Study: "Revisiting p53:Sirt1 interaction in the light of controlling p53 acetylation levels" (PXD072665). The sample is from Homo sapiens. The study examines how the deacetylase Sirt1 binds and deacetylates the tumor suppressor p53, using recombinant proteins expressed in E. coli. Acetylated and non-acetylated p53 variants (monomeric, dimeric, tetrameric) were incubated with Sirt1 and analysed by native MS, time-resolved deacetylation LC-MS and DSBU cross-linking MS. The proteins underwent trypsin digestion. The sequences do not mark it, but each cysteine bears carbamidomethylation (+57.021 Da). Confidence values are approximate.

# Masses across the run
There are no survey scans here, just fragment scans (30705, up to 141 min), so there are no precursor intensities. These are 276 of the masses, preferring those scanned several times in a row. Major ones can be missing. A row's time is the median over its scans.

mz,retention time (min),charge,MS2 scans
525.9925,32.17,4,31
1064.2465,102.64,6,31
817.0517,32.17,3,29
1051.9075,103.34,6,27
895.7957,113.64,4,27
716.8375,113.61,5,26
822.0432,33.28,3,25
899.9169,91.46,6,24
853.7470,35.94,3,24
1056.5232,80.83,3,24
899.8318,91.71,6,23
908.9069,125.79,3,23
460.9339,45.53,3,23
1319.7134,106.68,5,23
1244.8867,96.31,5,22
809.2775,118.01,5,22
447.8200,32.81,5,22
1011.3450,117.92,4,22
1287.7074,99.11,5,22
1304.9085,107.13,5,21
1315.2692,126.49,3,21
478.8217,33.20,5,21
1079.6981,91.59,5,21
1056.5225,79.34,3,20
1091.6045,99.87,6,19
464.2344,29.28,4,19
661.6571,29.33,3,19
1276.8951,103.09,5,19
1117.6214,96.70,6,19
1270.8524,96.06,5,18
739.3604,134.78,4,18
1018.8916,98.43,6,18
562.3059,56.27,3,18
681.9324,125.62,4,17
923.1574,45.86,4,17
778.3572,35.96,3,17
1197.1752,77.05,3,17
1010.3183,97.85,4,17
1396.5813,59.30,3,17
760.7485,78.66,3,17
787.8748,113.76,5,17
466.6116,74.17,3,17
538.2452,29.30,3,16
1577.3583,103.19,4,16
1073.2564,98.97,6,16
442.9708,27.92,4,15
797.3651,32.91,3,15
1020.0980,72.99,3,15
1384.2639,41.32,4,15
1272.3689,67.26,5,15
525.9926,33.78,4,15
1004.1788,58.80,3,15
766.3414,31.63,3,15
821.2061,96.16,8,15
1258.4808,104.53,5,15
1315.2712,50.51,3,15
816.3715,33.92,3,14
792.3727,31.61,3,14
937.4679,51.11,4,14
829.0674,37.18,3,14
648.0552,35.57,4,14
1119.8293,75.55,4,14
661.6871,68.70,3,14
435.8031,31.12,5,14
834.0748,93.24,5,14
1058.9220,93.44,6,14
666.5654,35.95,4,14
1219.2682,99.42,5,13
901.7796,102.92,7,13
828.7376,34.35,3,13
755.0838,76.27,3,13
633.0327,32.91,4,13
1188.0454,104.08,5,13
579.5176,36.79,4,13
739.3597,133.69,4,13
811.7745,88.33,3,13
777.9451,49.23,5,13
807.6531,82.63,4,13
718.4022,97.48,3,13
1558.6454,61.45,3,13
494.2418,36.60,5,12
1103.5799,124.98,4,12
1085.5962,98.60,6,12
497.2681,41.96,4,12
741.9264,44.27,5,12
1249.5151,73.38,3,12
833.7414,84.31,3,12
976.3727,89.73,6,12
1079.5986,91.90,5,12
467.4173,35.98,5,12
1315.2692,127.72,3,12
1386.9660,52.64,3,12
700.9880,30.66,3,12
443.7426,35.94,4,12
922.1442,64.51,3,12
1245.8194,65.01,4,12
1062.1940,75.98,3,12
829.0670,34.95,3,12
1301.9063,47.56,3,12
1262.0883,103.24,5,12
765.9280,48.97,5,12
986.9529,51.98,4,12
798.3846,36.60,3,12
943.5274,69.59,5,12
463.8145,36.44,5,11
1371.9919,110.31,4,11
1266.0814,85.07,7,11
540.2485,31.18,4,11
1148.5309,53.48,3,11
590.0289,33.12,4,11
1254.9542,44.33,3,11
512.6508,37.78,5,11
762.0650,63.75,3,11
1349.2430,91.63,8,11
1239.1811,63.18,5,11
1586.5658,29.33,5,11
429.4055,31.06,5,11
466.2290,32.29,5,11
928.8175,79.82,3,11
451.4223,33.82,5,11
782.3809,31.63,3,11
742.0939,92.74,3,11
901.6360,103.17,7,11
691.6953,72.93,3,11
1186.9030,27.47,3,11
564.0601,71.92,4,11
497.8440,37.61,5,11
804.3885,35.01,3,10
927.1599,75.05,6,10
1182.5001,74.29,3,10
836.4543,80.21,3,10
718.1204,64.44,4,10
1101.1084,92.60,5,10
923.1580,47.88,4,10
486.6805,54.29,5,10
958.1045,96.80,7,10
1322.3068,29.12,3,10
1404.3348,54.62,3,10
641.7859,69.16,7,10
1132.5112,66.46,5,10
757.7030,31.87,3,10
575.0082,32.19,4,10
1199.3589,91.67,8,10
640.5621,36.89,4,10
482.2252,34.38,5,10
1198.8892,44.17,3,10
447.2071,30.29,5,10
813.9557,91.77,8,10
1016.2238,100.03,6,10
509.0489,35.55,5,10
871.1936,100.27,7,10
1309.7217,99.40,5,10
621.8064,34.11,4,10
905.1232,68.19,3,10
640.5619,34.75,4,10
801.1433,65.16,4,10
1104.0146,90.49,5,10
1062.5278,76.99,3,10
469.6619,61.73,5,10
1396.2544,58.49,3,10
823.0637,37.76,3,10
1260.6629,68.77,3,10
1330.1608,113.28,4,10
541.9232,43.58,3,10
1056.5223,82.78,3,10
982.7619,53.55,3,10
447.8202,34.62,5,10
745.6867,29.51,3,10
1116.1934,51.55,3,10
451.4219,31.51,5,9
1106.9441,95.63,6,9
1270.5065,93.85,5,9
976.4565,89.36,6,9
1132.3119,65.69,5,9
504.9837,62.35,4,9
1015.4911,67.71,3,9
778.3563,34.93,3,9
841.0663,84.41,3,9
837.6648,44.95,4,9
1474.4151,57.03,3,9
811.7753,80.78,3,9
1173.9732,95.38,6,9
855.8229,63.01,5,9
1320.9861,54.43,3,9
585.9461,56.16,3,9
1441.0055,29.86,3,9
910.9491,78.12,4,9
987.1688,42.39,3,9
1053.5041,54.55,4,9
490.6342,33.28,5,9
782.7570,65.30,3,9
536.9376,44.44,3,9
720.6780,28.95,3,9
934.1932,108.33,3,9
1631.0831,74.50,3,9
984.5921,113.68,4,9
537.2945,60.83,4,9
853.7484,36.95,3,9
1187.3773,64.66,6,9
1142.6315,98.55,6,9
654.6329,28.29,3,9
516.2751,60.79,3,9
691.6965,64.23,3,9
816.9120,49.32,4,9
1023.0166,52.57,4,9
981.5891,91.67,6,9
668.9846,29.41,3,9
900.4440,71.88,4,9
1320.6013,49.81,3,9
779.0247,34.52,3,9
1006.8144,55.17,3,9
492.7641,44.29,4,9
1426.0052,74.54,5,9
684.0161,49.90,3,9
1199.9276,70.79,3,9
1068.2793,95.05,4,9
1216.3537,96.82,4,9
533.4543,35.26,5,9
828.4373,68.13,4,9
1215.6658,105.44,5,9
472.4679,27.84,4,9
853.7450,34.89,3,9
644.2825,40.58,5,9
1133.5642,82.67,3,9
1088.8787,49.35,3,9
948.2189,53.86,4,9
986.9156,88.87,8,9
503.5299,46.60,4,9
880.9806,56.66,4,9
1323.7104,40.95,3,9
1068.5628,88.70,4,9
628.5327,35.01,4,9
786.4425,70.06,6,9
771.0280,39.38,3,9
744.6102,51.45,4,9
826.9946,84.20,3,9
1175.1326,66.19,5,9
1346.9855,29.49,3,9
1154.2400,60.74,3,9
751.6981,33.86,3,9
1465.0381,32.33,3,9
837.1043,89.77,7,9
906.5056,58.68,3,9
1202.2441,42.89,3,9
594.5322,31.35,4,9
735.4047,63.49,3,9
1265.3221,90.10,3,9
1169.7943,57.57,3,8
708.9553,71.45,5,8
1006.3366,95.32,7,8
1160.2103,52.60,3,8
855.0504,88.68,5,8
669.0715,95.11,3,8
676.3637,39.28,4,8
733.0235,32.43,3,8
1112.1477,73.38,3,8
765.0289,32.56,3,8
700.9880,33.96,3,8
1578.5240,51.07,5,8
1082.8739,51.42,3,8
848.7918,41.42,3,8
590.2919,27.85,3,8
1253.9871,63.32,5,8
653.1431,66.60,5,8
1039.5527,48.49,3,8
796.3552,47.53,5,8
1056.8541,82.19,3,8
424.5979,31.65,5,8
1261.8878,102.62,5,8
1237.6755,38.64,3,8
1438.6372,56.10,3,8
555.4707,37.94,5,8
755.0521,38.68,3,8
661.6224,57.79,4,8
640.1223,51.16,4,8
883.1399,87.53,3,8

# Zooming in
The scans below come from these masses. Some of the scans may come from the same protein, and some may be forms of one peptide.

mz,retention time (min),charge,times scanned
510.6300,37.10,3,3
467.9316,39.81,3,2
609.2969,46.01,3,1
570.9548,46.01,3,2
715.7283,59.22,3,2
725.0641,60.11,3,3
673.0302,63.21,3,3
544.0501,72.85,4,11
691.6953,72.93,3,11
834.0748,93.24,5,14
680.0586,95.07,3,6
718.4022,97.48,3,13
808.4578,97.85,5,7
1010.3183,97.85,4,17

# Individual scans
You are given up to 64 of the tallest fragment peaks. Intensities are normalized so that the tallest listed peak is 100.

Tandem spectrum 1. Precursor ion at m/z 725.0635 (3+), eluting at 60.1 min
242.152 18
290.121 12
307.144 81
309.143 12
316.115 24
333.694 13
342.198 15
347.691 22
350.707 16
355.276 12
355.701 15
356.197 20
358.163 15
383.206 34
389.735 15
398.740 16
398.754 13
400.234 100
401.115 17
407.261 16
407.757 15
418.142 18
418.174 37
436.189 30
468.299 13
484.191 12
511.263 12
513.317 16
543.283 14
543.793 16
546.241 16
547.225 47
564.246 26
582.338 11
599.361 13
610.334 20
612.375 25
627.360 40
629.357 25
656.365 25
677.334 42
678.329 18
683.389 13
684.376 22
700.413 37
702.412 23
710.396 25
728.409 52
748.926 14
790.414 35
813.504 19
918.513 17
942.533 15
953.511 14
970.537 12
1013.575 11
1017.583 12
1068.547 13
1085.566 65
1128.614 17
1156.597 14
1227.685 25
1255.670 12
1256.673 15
What each peak is: y2+ 307.144, y3+ 436.189, y4+ 564.246, y5+ 677.334, y6+ 790.414, y7+ 918.513, y8+ 1017.583, b3+ 400.234, b4+ 513.317, b5+ 627.360, b6+ 728.409, b8+ 970.537, b9+ 1085.566, b9++ 543.283, b10+ 1156.597, b11+ 1255.670, b13++ 748.926, y2-NH3+ 290.121, y3-H2O+ 418.174, y4-H2O+ 546.241, y4-NH3+ 547.225, b3-NH3+ 383.206, b5-NH3+ 610.334, b6-H2O+ 710.396, b6-H2O++ 355.701, b6-NH3++ 356.197, b8-NH3+ 953.511, b9-NH3+ 1068.547, b12-H2O++ 683.389, a6+ 700.413, a10+ 1128.614, internal-LQ 242.152, internal-EDA 316.115, internal-IED 358.163, internal-QEC 418.142, b11+ iso1 1256.673
Rank 1: RKDINTIEDAVKLLQECK - 0.99
Source protein: NAD-dependent protein deacetylase sirtuin-1 (SIRT1, Q96EB6)

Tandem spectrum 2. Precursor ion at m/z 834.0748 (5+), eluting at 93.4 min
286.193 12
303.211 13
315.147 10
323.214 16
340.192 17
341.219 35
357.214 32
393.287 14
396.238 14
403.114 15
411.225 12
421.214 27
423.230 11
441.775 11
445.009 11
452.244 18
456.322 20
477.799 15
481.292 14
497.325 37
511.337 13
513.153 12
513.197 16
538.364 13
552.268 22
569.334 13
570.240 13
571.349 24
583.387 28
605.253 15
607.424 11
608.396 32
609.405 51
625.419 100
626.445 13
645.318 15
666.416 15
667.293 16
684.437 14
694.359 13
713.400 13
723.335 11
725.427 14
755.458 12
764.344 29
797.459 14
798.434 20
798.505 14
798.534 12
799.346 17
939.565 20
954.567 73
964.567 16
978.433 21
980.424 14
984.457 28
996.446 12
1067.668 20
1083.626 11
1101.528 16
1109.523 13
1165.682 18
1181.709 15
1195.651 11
What each peak is: y2+ 303.211, y5+ 625.419, y8+ 954.567, y8++ 477.799, y9+ 1067.668, y10+ 1181.709, y18++ 1083.626, b4+ 456.322, b5+ 571.349, b6+ 684.437, y2-NH3+ 286.193, y4-NH3+ 511.337, y5-NH3+ 608.396, b6-H2O+ 666.416, internal-LPE 340.192, internal-QIV 341.219, internal-LKD 357.214, internal-PPPE 421.214, internal-PPELD 552.268
Rank 1: TILKDLLPETIPPPELDDMTLWQIVINILSEPPKRK - 0.90
Source protein: NAD-dependent protein deacetylase sirtuin-1 (SIRT1, Q96EB6)

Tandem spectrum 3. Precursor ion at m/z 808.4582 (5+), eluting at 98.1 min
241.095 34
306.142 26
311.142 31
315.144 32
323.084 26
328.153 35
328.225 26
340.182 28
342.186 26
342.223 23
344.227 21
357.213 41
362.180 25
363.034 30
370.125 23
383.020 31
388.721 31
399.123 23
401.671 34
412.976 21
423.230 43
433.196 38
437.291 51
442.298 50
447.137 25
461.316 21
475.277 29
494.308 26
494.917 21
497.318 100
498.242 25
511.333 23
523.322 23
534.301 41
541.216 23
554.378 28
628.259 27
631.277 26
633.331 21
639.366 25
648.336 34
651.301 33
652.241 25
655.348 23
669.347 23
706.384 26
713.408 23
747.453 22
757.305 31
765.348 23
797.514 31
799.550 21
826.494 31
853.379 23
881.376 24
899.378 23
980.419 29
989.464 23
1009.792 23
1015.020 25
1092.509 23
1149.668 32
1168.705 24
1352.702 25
What each peak is: y4+ 497.318, y6+ 713.408, y7+ 826.494, y23++ 1352.702, b3+ 328.225, b7+ 797.514, y10-NH3+ 1149.668
Rank 1: TILKDLLPETIPPPELDDMTLWQIVINILSEPPKR - 0.60
Source protein: NAD-dependent protein deacetylase sirtuin-1 (SIRT1, Q96EB6), if the peptide is right

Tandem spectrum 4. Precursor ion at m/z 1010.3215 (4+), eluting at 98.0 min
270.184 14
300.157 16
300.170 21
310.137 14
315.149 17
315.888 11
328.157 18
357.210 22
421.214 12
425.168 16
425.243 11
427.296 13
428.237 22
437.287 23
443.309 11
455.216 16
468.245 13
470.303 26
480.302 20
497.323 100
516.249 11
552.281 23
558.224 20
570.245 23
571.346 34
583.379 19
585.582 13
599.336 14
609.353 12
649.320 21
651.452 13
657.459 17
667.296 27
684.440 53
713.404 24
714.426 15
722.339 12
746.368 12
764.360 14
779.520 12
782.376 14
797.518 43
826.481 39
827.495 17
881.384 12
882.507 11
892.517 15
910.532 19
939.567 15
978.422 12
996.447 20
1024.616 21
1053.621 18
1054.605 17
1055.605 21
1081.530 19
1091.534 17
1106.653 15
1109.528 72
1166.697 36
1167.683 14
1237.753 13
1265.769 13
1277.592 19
Compared with scan 2, the neutral mass is about 128.08 Da lighter. The peaks in common include that scan's b5+ and b6+. Shifted by that mass: that scan's y8+ to 826.481 (y7+ here), y9+ to 939.567 (y8+ here), y10+ to 1053.621 (y9+ here).
What each peak is: y4+ 497.323, y6+ 713.404, y7+ 826.481, y8+ 939.567, y9+ 1053.621, y10+ 1166.697, y11+ 1265.769, b5+ 571.346, b6+ 684.440, b7+ 797.518, b11+ 1237.753, y4-NH3+ 480.302, b7-H2O+ 779.520, b10-H2O+ 1106.653, internal-PPPE 421.214, internal-PELD 455.216, internal-ILKD 470.303, internal-PELDD 570.245, internal-PPPELD 649.320, internal-PPELDD 667.296
Rank 1: TILKDLLPETIPPPELDDMTLWQIVINILSEPPKR - 0.90
Source protein: NAD-dependent protein deacetylase sirtuin-1 (SIRT1, Q96EB6)

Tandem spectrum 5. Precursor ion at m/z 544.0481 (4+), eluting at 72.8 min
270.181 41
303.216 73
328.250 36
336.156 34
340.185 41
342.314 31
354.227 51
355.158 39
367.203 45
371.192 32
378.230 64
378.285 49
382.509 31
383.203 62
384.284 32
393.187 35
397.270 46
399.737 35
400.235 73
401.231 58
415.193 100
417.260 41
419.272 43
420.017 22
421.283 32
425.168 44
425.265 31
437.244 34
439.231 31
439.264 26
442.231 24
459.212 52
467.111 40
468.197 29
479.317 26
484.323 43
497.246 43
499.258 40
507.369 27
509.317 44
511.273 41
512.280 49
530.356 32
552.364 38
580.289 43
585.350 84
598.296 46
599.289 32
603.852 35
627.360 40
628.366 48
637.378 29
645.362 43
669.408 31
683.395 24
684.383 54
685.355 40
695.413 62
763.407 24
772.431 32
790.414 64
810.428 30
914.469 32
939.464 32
Same neutral mass as scan 1, in a different charge state, but 13 min later. Recurring here: that scan's b3+, b5+ and y6+.
What each peak is: y6+ 790.414, b3+ 400.235, b5+ 627.360, b3-NH3+ 383.203
Rank 1: RKDINTIEDAVKLLQECK - 0.60
Source protein: NAD-dependent protein deacetylase sirtuin-1 (SIRT1, Q96EB6), if the peptide is right

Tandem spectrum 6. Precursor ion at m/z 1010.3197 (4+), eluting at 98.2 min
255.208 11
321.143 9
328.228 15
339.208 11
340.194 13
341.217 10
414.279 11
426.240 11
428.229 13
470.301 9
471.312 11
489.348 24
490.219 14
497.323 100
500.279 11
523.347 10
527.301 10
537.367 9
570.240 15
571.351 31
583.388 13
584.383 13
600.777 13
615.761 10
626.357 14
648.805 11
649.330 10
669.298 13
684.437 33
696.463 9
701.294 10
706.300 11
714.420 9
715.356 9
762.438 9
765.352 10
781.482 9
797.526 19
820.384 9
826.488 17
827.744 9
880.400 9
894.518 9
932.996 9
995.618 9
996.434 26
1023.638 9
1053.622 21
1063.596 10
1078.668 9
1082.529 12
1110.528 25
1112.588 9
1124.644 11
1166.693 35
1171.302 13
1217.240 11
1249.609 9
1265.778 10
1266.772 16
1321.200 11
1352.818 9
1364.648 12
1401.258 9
Same precursor as scan 4 and at about the same time. The peaks in common include that scan's b5+, b6+, b7+, y4+, y7+, y9+, y10+ and y11+.
What each peak is: y4+ 497.323, y5+ 626.357, y7+ 826.488, y9+ 1053.622, y9++ 527.301, y10+ 1166.693, y11+ 1265.778, y24++ 1401.258, b3+ 328.228, b5+ 571.351, b6+ 684.437, b7+ 797.526, b9+ 1023.638, b10+ 1124.644, y15-H2O++ 894.518, a9+ 995.618, internal-ILKD 470.301, internal-PPPELD 649.330, internal-PELDDM 701.294
Rank 1: TILKDLLPETIPPPELDDMTLWQIVINILSEPPKR - 0.90
Source protein: NAD-dependent protein deacetylase sirtuin-1 (SIRT1, Q96EB6)

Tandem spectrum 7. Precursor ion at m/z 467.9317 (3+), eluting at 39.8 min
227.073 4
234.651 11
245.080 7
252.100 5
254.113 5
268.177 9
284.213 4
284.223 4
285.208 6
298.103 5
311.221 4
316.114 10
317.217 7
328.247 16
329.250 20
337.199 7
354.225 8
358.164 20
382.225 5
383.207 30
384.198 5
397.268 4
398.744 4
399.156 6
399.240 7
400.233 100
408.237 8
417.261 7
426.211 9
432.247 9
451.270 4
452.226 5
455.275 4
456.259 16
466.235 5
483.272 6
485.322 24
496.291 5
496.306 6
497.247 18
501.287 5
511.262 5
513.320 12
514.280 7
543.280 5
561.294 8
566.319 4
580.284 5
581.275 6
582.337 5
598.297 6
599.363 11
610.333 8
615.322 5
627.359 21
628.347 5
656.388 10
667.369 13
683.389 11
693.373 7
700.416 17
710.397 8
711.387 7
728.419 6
Against scan 1, the neutral mass is about 771.40 Da lighter. Shared peaks include scan 1's b3+, b4+, b5+, b6+ and b9++.
What each peak is: y3+ 317.217, y4+ 432.247, y5+ 561.294, b2+ 285.208, b3+ 400.233, b4+ 513.320, b5+ 627.359, b6+ 728.419, b9++ 543.280, b11++ 628.347, b2-NH3+ 268.177, b3-H2O+ 382.225, b3-NH3+ 383.207, b4-NH3+ 496.291, b5-NH3+ 610.333, b6-H2O+ 710.397, b6-NH3+ 711.387, a4+ 485.322, a6+ 700.416, internal-EDA 316.114, internal-IED 358.164
Rank 1: RKDINTIEDAVK - 0.99
Source protein: NAD-dependent protein deacetylase sirtuin-1 (SIRT1, Q96EB6)

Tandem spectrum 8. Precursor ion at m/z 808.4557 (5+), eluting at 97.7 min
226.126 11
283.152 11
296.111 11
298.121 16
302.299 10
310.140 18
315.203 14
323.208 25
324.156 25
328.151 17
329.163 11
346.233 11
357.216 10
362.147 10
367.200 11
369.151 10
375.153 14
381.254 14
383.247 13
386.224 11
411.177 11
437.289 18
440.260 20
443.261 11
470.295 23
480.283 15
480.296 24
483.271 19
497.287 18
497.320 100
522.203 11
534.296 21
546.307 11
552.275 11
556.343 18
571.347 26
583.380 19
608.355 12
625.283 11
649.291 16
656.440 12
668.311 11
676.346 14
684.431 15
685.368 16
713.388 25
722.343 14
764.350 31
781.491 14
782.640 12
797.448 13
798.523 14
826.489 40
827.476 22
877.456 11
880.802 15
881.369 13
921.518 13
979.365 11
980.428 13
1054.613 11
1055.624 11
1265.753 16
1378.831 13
The same neutral mass as scan 6, in a different charge state and at about the same time. Recurring here: that scan's b5+, b6+, y4+, y7+ and y11+.
What each peak is: y4+ 497.320, y6+ 713.388, y7+ 826.489, y11+ 1265.753, y12+ 1378.831, b5+ 571.347, b6+ 684.431, y3-NH3+ 383.247, y4-NH3+ 480.296, y5-H2O+ 608.355, internal-PET-H2O 310.140, internal-PPK 323.208, internal-PPE 324.156, internal-PET 328.151, internal-LKD 357.216, internal-ILKD 470.295, internal-PPPEL 534.296
Rank 1: TILKDLLPETIPPPELDDMTLWQIVINILSEPPKR - 0.60
Source protein: NAD-dependent protein deacetylase sirtuin-1 (SIRT1, Q96EB6), if the peptide is right

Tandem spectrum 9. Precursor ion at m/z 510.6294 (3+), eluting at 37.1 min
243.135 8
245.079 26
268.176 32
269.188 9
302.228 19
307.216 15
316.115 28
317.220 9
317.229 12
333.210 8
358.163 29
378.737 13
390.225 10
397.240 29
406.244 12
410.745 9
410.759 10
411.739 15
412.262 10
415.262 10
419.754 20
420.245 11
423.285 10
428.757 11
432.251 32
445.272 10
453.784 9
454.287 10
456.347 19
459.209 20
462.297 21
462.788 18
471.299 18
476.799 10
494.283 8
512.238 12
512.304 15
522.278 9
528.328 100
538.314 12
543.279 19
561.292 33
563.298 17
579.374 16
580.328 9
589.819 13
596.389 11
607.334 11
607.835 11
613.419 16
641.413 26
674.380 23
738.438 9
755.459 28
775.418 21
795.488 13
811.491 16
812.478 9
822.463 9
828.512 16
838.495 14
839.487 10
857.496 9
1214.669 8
Compared with scan 7, this peptide measures about 128.09 Da heavier. The peaks in common include scan 7's y3+, y4+ and y5+. Shifted by that mass, divided by the ion's charge: scan 7's b3+ to 528.328 (b4+ here), b4+ to 641.413 (b5+ here), b5+ to 755.459 (b6+ here), b9++ to 607.334 (b10++ here).
What each peak is: y3+ 317.220, y4+ 432.251, y5+ 561.292, y6+ 674.380, y7+ 775.418, b4+ 528.328, b5+ 641.413, b6+ 755.459, b7++ 428.757, b10++ 607.334, y5-H2O+ 543.279, b2-NH3+ 268.176, b7-H2O+ 838.495, b7-H2O++ 419.754, b7-NH3++ 420.245, a5+ 613.419, internal-EDA 316.115, internal-IED 358.163, internal-TIED 459.209, b10++ iso1 607.835
Rank 1: KRKDINTIEDAVK - 0.99
Source protein: NAD-dependent protein deacetylase sirtuin-1 (SIRT1, Q96EB6)

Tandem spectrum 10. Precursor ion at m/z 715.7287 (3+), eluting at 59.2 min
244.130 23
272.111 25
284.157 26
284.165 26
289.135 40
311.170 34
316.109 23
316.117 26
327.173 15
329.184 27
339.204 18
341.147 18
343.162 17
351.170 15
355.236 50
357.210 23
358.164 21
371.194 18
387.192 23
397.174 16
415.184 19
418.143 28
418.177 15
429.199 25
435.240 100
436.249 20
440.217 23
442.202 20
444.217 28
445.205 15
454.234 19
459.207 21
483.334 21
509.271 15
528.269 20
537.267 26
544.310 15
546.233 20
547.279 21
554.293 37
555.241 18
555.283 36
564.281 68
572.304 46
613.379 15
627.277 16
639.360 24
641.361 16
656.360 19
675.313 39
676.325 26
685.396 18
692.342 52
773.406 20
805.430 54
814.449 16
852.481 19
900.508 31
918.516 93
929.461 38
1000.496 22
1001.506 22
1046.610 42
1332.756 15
What each peak is: y3+ 435.240, y4+ 564.281, y5+ 692.342, y6+ 805.430, y7+ 918.516, y8+ 1046.610, b2+ 244.130, b3+ 357.210, b5+ 572.304, b6+ 685.396, b8+ 929.461, b9+ 1000.496, y5-NH3+ 675.313, y7-H2O+ 900.508, b3-H2O+ 339.204, b4-NH3+ 454.234, b5-H2O+ 554.293, b5-NH3+ 555.283, a5+ 544.310, internal-CK 289.135, internal-INT-H2O 311.170, internal-EDA 316.117, internal-INT 329.184, internal-DIN 343.162, internal-LLQ 355.236, internal-IED 358.164, internal-LQE 371.194, internal-EDAV 415.184, internal-QEC 418.143, internal-ECK 418.177, internal-IEDA 429.199, internal-TIED 459.207, internal-KLLQ 483.334, internal-QECK 546.233, b9+ iso1 1001.506
Rank 1: KDINTIEDAVKLLQECKK - 0.99
Source protein: NAD-dependent protein deacetylase sirtuin-1 (SIRT1, Q96EB6)

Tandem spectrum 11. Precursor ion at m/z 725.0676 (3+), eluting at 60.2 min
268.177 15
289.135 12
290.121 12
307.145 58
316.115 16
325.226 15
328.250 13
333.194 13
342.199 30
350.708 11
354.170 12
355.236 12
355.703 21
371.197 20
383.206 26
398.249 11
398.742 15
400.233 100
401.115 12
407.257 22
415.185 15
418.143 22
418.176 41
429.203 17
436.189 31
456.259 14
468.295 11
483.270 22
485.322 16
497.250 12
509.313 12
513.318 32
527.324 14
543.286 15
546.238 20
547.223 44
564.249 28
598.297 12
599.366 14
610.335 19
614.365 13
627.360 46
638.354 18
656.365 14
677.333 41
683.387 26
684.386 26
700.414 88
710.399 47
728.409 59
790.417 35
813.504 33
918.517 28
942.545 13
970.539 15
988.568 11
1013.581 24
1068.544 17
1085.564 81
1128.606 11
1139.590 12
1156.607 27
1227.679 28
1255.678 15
Same precursor as scan 1 and at about the same time. Shared peaks include scan 1's b10+, b11+, y2+, y3+, y4+, y5+, y6+ and y7+.
What each peak is: y2+ 307.145, y3+ 436.189, y4+ 564.249, y5+ 677.333, y6+ 790.417, y7+ 918.517, b3+ 400.233, b4+ 513.318, b5+ 627.360, b6+ 728.409, b8+ 970.539, b9+ 1085.564, b9++ 543.286, b10+ 1156.607, b11+ 1255.678, y2-H2O+ 289.135, y2-NH3+ 290.121, y3-H2O+ 418.176, y4-H2O+ 546.238, y4-NH3+ 547.223, b2-NH3+ 268.177, b3-NH3+ 383.206, b5-NH3+ 610.335, b6-H2O+ 710.399, b6-H2O++ 355.703, b9-NH3+ 1068.544, b12-H2O++ 683.387, a4+ 485.322, a5+ 599.366, a6+ 700.414, a8+ 942.545, a10+ 1128.606, a11+ 1227.679, internal-EDA 316.115, internal-LLQ 355.236, internal-LQE 371.197, internal-EDAV 415.185, internal-QEC 418.143, internal-IEDA 429.203
Rank 1: RKDINTIEDAVKLLQECK - 0.99
Source protein: NAD-dependent protein deacetylase sirtuin-1 (SIRT1, Q96EB6)

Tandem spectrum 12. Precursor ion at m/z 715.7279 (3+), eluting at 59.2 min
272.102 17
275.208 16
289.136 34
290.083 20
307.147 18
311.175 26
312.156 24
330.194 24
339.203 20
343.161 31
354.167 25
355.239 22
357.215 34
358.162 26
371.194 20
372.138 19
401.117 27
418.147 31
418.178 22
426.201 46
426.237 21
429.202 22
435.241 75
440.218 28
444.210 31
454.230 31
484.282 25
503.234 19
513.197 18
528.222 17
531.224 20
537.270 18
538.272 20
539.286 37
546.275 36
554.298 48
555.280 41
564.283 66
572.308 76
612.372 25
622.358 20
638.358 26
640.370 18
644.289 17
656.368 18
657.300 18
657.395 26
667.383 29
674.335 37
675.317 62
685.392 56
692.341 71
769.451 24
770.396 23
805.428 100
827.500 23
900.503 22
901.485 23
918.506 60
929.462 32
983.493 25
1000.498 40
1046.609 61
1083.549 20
Same precursor as scan 10 and at about the same time. Shared peaks include that scan's b8+, b9+, y3+, y4+, y5+, y6+, y7+ and y8+.
What each peak is: y2+ 275.208, y3+ 435.241, y4+ 564.283, y5+ 692.341, y6+ 805.428, y7+ 918.506, y8+ 1046.609, b3+ 357.215, b5+ 572.308, b6+ 685.392, b8+ 929.462, b9+ 1000.498, y4-H2O+ 546.275, y5-H2O+ 674.335, y5-NH3+ 675.317, y7-H2O+ 900.503, y7-NH3+ 901.485, b3-H2O+ 339.203, b4-NH3+ 454.230, b5-H2O+ 554.298, b5-NH3+ 555.280, b6-H2O+ 667.383, a6+ 657.395, internal-CK 289.136, internal-EC 290.083, internal-DIN 343.161, internal-LLQ 355.239, internal-IED 358.162, internal-LQE 371.194, internal-ECK 418.178, internal-IEDA 429.202, internal-DINT 444.210, internal-LLQE 484.282, internal-LQEC 531.224
Rank 1: KDINTIEDAVKLLQECKK - 0.99
Source protein: NAD-dependent protein deacetylase sirtuin-1 (SIRT1, Q96EB6)

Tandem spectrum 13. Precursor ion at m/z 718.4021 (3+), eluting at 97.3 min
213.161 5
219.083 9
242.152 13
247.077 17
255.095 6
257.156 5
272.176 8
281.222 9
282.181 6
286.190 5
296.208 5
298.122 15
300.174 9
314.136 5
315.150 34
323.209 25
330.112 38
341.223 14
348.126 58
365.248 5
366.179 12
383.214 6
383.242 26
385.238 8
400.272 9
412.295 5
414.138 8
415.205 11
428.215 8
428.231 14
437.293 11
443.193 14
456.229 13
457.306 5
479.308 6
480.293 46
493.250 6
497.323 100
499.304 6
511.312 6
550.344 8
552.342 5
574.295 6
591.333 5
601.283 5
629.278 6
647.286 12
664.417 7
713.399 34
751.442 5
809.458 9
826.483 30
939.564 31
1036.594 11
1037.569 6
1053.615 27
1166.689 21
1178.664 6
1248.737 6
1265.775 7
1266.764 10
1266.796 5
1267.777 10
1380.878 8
Compared with scan 6, the neutral mass is about 1885.07 Da lighter. Recurring here: that scan's y4+, y7+, y9+, y10+ and y11+.
What each peak is: y3+ 400.272, y4+ 497.323, y6+ 713.399, y7+ 826.483, y8+ 939.564, y9+ 1053.615, y10+ 1166.689, y11+ 1265.775, b2+ 247.077, b3+ 348.126, b5+ 647.286, y2-NH3+ 286.190, y3-NH3+ 383.242, y4-NH3+ 480.293, y7-NH3+ 809.458, y9-NH3+ 1036.594, y11-NH3+ 1248.737, b3-H2O+ 330.112, b4-H2O+ 443.193, b5-H2O+ 629.278, a2+ 219.083, internal-IV 213.161, internal-QI 242.152, internal-LW-CO 272.176, internal-LW 300.174, internal-SEP 314.136, internal-WQ 315.150, internal-PPK 323.209, internal-QIV 341.223, internal-LWQ 428.231
Rank 1: DMTLWQIVINILSEPPKR - 0.99
Source protein: NAD-dependent protein deacetylase sirtuin-1 (SIRT1, Q96EB6)

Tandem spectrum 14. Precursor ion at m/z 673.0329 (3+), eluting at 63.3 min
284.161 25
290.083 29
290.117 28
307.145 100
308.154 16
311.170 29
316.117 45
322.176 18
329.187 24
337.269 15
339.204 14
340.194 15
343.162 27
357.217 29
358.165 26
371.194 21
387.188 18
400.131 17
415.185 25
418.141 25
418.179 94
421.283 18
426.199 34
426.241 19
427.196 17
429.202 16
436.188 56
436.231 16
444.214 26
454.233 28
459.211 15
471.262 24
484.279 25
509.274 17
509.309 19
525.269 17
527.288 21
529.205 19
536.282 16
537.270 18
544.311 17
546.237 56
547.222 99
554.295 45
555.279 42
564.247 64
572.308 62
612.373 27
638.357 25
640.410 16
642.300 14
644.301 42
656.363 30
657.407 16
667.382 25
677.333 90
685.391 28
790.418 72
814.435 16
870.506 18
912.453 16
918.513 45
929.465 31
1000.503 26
Compared with scan 12, this peptide measures about 128.08 Da lighter. Recurring here: that scan's b3+, b5+, b6+, b8+ and b9+. Shifted by that mass: that scan's y4+ to 436.188 (y3+ here), y5+ to 564.247 (y4+ here), y6+ to 677.333 (y5+ here), y7+ to 790.418 (y6+ here), y8+ to 918.513 (y7+ here).
What each peak is: y2+ 307.145, y3+ 436.188, y4+ 564.247, y5+ 677.333, y6+ 790.418, y7+ 918.513, b3+ 357.217, b4+ 471.262, b5+ 572.308, b6+ 685.391, b7+ 814.435, b8+ 929.465, b9+ 1000.503, y2-NH3+ 290.117, y3-H2O+ 418.179, y4-H2O+ 546.237, y4-NH3+ 547.222, b3-H2O+ 339.204, b4-NH3+ 454.233, b5-H2O+ 554.295, b5-NH3+ 555.279, b6-H2O+ 667.382, a5+ 544.311, internal-EC 290.083, internal-INT-H2O 311.170, internal-EDA 316.117, internal-INT 329.187, internal-DIN 343.162, internal-IED 358.165, internal-LQE 371.194, internal-QEC-H2O 400.131, internal-EDAV 415.185, internal-QEC 418.141, internal-IEDA 429.202, internal-DINT 444.214, internal-TIED 459.211, internal-LLQE 484.279
Rank 1: KDINTIEDAVKLLQECK - 0.99
Source protein: NAD-dependent protein deacetylase sirtuin-1 (SIRT1, Q96EB6)

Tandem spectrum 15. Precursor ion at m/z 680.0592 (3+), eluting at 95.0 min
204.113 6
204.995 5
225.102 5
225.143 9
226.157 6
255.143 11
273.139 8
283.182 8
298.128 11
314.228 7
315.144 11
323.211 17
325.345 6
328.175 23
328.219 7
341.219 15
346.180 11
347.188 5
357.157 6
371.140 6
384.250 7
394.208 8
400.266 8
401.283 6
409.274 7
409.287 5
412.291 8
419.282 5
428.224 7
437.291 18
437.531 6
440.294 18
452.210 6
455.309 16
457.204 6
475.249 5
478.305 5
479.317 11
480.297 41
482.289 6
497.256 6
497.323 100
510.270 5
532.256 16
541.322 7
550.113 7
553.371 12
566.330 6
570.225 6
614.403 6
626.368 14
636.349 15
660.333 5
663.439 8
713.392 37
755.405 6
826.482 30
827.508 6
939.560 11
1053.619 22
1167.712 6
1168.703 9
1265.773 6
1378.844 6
Compared with scan 13, this peptide measures about 115.03 Da lighter. Shared peaks include scan 13's y3+, y4+, y6+, y7+, y8+, y9+ and y11+. Moved by the same mass: scan 13's b5+ to 532.256 (b4+ here).
What each peak is: y3+ 400.266, y4+ 497.323, y5+ 626.368, y6+ 713.392, y7+ 826.482, y8+ 939.560, y9+ 1053.619, y11+ 1265.773, y12+ 1378.844, b3+ 346.180, b4+ 532.256, y4-NH3+ 480.297, b3-H2O+ 328.175, b6-H2O+ 755.405, internal-PK 226.157, internal-WQ 315.144, internal-PPK 323.211, internal-QIV 341.219
Rank 1: MTLWQIVINILSEPPKR - 0.99
Source protein: NAD-dependent protein deacetylase sirtuin-1 (SIRT1, Q96EB6)

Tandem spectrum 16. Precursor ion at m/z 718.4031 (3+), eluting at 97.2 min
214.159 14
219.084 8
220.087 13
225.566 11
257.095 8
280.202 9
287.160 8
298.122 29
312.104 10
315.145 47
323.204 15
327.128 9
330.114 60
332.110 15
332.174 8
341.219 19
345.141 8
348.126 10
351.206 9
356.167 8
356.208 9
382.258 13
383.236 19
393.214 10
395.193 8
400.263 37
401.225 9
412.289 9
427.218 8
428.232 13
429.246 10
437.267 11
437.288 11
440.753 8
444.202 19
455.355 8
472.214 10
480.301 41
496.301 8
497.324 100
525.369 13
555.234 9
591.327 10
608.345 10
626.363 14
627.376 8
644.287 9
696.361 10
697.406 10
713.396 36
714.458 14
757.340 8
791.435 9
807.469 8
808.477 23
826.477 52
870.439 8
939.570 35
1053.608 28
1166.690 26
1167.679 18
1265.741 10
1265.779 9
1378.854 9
Same precursor as scan 13 and at about the same time. The peaks in common include scan 13's b3+, y3+, y4+, y6+, y7+, y8+, y9+ and y10+.
What each peak is: y3+ 400.263, y4+ 497.324, y5+ 626.363, y6+ 713.396, y7+ 826.477, y8+ 939.570, y9+ 1053.608, y10+ 1166.690, y11+ 1265.741, y12+ 1378.854, b3+ 348.126, y3-H2O+ 382.258, y3-NH3+ 383.236, y4-NH3+ 480.301, y5-H2O+ 608.345, y6-NH3+ 696.361, y7-H2O+ 808.477, b3-H2O+ 330.114, b6-H2O+ 757.340, a2+ 219.084, internal-WQ 315.145, internal-QIV 341.219, internal-LSEP 427.218, internal-LWQ 428.232
Rank 1: DMTLWQIVINILSEPPKR - 0.99
Source protein: NAD-dependent protein deacetylase sirtuin-1 (SIRT1, Q96EB6)

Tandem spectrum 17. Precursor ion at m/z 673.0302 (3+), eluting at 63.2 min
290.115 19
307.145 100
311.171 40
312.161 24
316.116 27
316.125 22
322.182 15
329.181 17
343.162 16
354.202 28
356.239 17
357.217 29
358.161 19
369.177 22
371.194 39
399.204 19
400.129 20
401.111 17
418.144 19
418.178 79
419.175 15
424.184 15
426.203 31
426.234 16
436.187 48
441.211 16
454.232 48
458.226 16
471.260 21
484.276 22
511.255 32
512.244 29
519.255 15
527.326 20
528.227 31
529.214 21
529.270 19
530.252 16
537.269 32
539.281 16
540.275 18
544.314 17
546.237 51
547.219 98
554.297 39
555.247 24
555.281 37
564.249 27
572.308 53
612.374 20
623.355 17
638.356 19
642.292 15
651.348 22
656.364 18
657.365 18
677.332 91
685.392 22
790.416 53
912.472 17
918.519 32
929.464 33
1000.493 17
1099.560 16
The same precursor as scan 14 and at about the same time. Shared peaks include scan 14's b8+, b9+, y2+, y3+, y4+, y5+, y6+ and y7+.
What each peak is: y2+ 307.145, y3+ 436.187, y4+ 564.249, y5+ 677.332, y6+ 790.416, y7+ 918.519, b3+ 357.217, b4+ 471.260, b5+ 572.308, b6+ 685.392, b8+ 929.464, b9+ 1000.493, b10+ 1099.560, y2-NH3+ 290.115, y3-H2O+ 418.178, y4-H2O+ 546.237, y4-NH3+ 547.219, b4-NH3+ 454.232, b5-H2O+ 554.297, b5-NH3+ 555.281, b7-NH3++ 399.204, a5+ 544.314, internal-EDA 316.116, internal-DIN 343.162, internal-IED 358.161, internal-LQE 371.194, internal-QEC-H2O 400.129, internal-QEC 418.144, internal-NTIE 458.226, internal-LLQE 484.276
Rank 1: KDINTIEDAVKLLQECK - 0.99
Source protein: NAD-dependent protein deacetylase sirtuin-1 (SIRT1, Q96EB6)

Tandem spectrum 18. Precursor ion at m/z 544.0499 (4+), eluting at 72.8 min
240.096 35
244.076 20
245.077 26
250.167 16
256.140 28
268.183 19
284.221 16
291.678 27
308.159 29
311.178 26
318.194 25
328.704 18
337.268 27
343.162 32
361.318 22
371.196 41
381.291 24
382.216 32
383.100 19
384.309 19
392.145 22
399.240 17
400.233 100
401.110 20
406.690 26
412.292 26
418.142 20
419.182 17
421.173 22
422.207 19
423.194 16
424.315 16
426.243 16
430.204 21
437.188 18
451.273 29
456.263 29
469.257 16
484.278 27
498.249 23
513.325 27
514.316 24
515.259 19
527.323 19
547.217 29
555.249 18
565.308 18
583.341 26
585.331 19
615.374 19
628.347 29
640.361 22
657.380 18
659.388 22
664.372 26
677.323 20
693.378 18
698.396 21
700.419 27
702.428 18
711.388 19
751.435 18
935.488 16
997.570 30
What each peak is: y5+ 677.323, b3+ 400.233, b11++ 628.347, y4-NH3+ 547.217, b3-H2O+ 382.216, b6-NH3+ 711.388
Rank 1: RKDINTIEDAVKLLQECK - 0.60
Source protein: NAD-dependent protein deacetylase sirtuin-1 (SIRT1, Q96EB6), if the peptide is right

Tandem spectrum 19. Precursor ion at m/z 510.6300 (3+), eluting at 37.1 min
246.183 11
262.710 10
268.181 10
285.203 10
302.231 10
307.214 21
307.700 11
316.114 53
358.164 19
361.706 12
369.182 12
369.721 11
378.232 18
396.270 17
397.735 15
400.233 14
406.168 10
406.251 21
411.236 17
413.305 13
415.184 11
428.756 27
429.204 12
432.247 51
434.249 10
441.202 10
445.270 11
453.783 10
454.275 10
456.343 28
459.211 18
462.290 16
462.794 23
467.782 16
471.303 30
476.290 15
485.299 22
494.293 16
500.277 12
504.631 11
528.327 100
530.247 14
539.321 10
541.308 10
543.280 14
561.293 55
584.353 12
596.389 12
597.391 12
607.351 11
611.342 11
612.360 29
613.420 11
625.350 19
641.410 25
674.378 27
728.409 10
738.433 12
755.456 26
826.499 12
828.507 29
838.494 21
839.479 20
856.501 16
The same precursor as scan 9 and at about the same time. The peaks in common include that scan's b4+, b5+, b6+, b7++, y4+, y5+ and y6+.
What each peak is: y2+ 246.183, y4+ 432.247, y5+ 561.293, y6+ 674.378, b2+ 285.203, b3+ 413.305, b4+ 528.327, b5+ 641.410, b6+ 755.456, b6++ 378.232, b7+ 856.501, b7++ 428.756, b8++ 485.299, y5-H2O+ 543.280, b2-NH3+ 268.181, b3-NH3+ 396.270, b6-NH3+ 738.433, b6-NH3++ 369.721, b7-H2O+ 838.494, b7-NH3+ 839.479, b8-H2O++ 476.290, b9-NH3++ 541.308, a5+ 613.420, a7+ 828.507, precursor-H2O+++ 504.631, internal-EDA 316.114, internal-IED 358.164, internal-RKD 400.233, internal-EDAV 415.184, internal-TIED 459.211
Rank 1: KRKDINTIEDAVK - 0.99
Source protein: NAD-dependent protein deacetylase sirtuin-1 (SIRT1, Q96EB6)

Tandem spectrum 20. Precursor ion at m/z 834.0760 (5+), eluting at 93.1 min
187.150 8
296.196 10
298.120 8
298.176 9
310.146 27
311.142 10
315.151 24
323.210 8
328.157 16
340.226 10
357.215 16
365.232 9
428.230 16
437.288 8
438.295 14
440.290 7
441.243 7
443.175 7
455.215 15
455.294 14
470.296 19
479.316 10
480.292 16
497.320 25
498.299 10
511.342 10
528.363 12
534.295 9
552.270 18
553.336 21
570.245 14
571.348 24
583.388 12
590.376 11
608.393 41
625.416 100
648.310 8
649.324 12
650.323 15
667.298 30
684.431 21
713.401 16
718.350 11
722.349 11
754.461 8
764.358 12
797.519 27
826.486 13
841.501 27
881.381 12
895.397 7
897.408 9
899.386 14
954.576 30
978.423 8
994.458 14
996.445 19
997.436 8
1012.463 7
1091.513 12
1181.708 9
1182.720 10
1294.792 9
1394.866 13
Same precursor as scan 2 and at about the same time. Shared peaks include that scan's b5+, b6+, y5+, y8+ and y10+.
What each peak is: y4+ 528.363, y5+ 625.416, y6+ 754.461, y7+ 841.501, y8+ 954.576, y10+ 1181.708, y11+ 1294.792, b5+ 571.348, b6+ 684.431, b7+ 797.519, y4-NH3+ 511.342, y5-NH3+ 608.393, b5-H2O+ 553.336, internal-PPK 323.210, internal-LKD 357.215, internal-LWQ 428.230, internal-IVIN 440.290, internal-PELD 455.215, internal-ILKD 470.296, internal-PPPEL 534.295, internal-PPELD 552.270, internal-PELDD 570.245, internal-PPPELD 649.324, internal-PPELDD 667.298, y10+ iso1 1182.720
Rank 1: TILKDLLPETIPPPELDDMTLWQIVINILSEPPKRK - 0.90
Source protein: NAD-dependent protein deacetylase sirtuin-1 (SIRT1, Q96EB6)

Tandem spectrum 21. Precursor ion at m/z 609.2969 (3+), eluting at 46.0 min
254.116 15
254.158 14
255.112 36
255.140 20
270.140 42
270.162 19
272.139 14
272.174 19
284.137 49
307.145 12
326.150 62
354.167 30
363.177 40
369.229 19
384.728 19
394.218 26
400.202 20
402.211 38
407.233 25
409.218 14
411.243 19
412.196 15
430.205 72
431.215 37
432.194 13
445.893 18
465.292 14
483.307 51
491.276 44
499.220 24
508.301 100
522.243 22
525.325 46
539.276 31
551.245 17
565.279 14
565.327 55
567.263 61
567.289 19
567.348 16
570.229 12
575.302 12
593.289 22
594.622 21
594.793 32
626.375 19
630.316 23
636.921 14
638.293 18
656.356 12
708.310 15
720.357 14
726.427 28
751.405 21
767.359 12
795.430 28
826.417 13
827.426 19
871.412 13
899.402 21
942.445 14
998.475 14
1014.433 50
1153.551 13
What each peak is: y2+ 272.174, y4+ 525.325, y5+ 626.375, y10++ 594.793, y11++ 630.316, b2+ 272.139, b4+ 430.205, b5+ 567.263, b5++ 284.137, b6+ 638.293, b9+ 899.402, b10+ 1014.433, y2-NH3+ 255.140, y3-NH3+ 411.243, y4-NH3+ 508.301, y6-NH3+ 795.430, b2-NH3+ 255.112, b3-NH3+ 326.150, b4-H2O+ 412.196, b7-NH3+ 708.310, b7-H2O++ 354.167, a4+ 402.211
Rank 1: DRASHASSSDWTPRPR - 0.99
Source protein: NAD-dependent protein deacetylase sirtuin-1 (SIRT1, Q96EB6)

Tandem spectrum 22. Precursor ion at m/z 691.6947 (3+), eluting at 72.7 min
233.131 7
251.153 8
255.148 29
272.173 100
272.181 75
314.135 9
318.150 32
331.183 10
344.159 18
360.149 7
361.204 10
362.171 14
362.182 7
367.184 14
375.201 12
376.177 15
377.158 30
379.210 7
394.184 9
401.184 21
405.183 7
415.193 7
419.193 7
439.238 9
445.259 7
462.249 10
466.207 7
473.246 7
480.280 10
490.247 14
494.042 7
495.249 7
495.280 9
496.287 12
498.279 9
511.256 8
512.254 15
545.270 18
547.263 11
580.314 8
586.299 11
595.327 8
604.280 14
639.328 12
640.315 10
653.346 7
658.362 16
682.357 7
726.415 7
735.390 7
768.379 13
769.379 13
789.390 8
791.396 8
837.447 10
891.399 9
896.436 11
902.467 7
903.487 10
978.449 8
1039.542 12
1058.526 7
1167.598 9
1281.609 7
What each peak is: y2+ 272.173, y5+ 545.270, y6+ 658.362, y7+ 789.390, y8+ 902.467, y9+ 1039.542, y10+ 1167.598, b10++ 586.299, y2-NH3+ 255.148, y11-H2O++ 639.328, internal-TDP 314.135, internal-PYT-H2O 344.159, internal-PYT 362.171, internal-FVQ 375.201, internal-QHL 379.210, internal-QQH 394.184, internal-GPYT 419.193, internal-HLMI 495.280, internal-YTFV 511.256
Rank 1: IGPYTFVQQHLMIGTDPR - 0.90
Source protein: NAD-dependent protein deacetylase sirtuin-1 (SIRT1, Q96EB6)

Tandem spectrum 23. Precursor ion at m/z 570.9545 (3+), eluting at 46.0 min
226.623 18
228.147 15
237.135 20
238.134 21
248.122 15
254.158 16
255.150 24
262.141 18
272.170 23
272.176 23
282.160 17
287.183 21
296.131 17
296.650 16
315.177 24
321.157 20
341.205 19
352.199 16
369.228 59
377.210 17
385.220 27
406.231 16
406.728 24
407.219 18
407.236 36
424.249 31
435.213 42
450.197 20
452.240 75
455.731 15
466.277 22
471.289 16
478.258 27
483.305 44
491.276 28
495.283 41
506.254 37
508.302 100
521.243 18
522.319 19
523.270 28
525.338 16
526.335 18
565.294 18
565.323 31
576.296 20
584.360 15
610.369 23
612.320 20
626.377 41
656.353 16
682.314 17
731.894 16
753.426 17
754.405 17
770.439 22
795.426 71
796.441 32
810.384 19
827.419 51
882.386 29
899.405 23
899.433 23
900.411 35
Against scan 21, the neutral mass is about 115.03 Da lighter. Shared peaks include that scan's y2+ and y5+. Shifted by that mass, divided by the ion's charge: scan 21's b4+ to 315.177 (b3+ here), b5+ to 452.240 (b4+ here), b5++ to 226.623 (b4++ here), b6+ to 523.270 (b5+ here), b10+ to 899.405 (b9+ here).
What each peak is: y2+ 272.170, y5+ 626.377, y6++ 406.728, b2+ 228.147, b3+ 315.177, b4+ 452.240, b4++ 226.623, b5+ 523.270, b5++ 262.141, b9+ 899.405, b9++ 450.197, y2-NH3+ 255.150, y4-NH3+ 508.302, y6-NH3+ 795.426, y7-NH3++ 455.731, b4-NH3+ 435.213, b5-NH3+ 506.254, b6-H2O++ 296.650, b9-NH3+ 882.386, a3+ 287.183, a5+ 495.283
Rank 1: RASHASSSDWTPRPR - 0.98
Source protein: NAD-dependent protein deacetylase sirtuin-1 (SIRT1, Q96EB6)

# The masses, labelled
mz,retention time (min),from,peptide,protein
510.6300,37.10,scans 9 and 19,KRKDINTIEDAVK,SIRT1
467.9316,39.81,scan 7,RKDINTIEDAVK,SIRT1
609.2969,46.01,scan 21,DRASHASSSDWTPRPR,SIRT1
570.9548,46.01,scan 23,RASHASSSDWTPRPR,SIRT1
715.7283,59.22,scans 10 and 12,KDINTIEDAVKLLQECKK,SIRT1
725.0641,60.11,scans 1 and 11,RKDINTIEDAVKLLQECK,SIRT1
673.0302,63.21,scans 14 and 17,KDINTIEDAVKLLQECK,SIRT1
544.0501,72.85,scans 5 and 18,RKDINTIEDAVKLLQECK (uncertain),"SIRT1, if the peptide is right"
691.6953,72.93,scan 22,IGPYTFVQQHLMIGTDPR,SIRT1
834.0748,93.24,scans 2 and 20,TILKDLLPETIPPPELDDMTLWQIVINILSEPPKRK,SIRT1
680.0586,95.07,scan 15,MTLWQIVINILSEPPKR,SIRT1
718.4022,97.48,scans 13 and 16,DMTLWQIVINILSEPPKR,SIRT1
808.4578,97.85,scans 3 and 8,TILKDLLPETIPPPELDDMTLWQIVINILSEPPKR (uncertain),"SIRT1, if the peptide is right"
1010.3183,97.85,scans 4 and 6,TILKDLLPETIPPPELDDMTLWQIVINILSEPPKR,SIRT1

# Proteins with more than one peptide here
- Scans 1, 2, 4, 6, 7, 9, 10, 11, 12, 13, 14, 15, 16, 17, 19, 20, 21, 22 and 23: 12 peptides of NAD-dependent protein deacetylase sirtuin-1 (SIRT1, Q96EB6). These scans cover residues 166-255 of its 747 residues. Scans 3, 5, 8 and 18 may belong here too.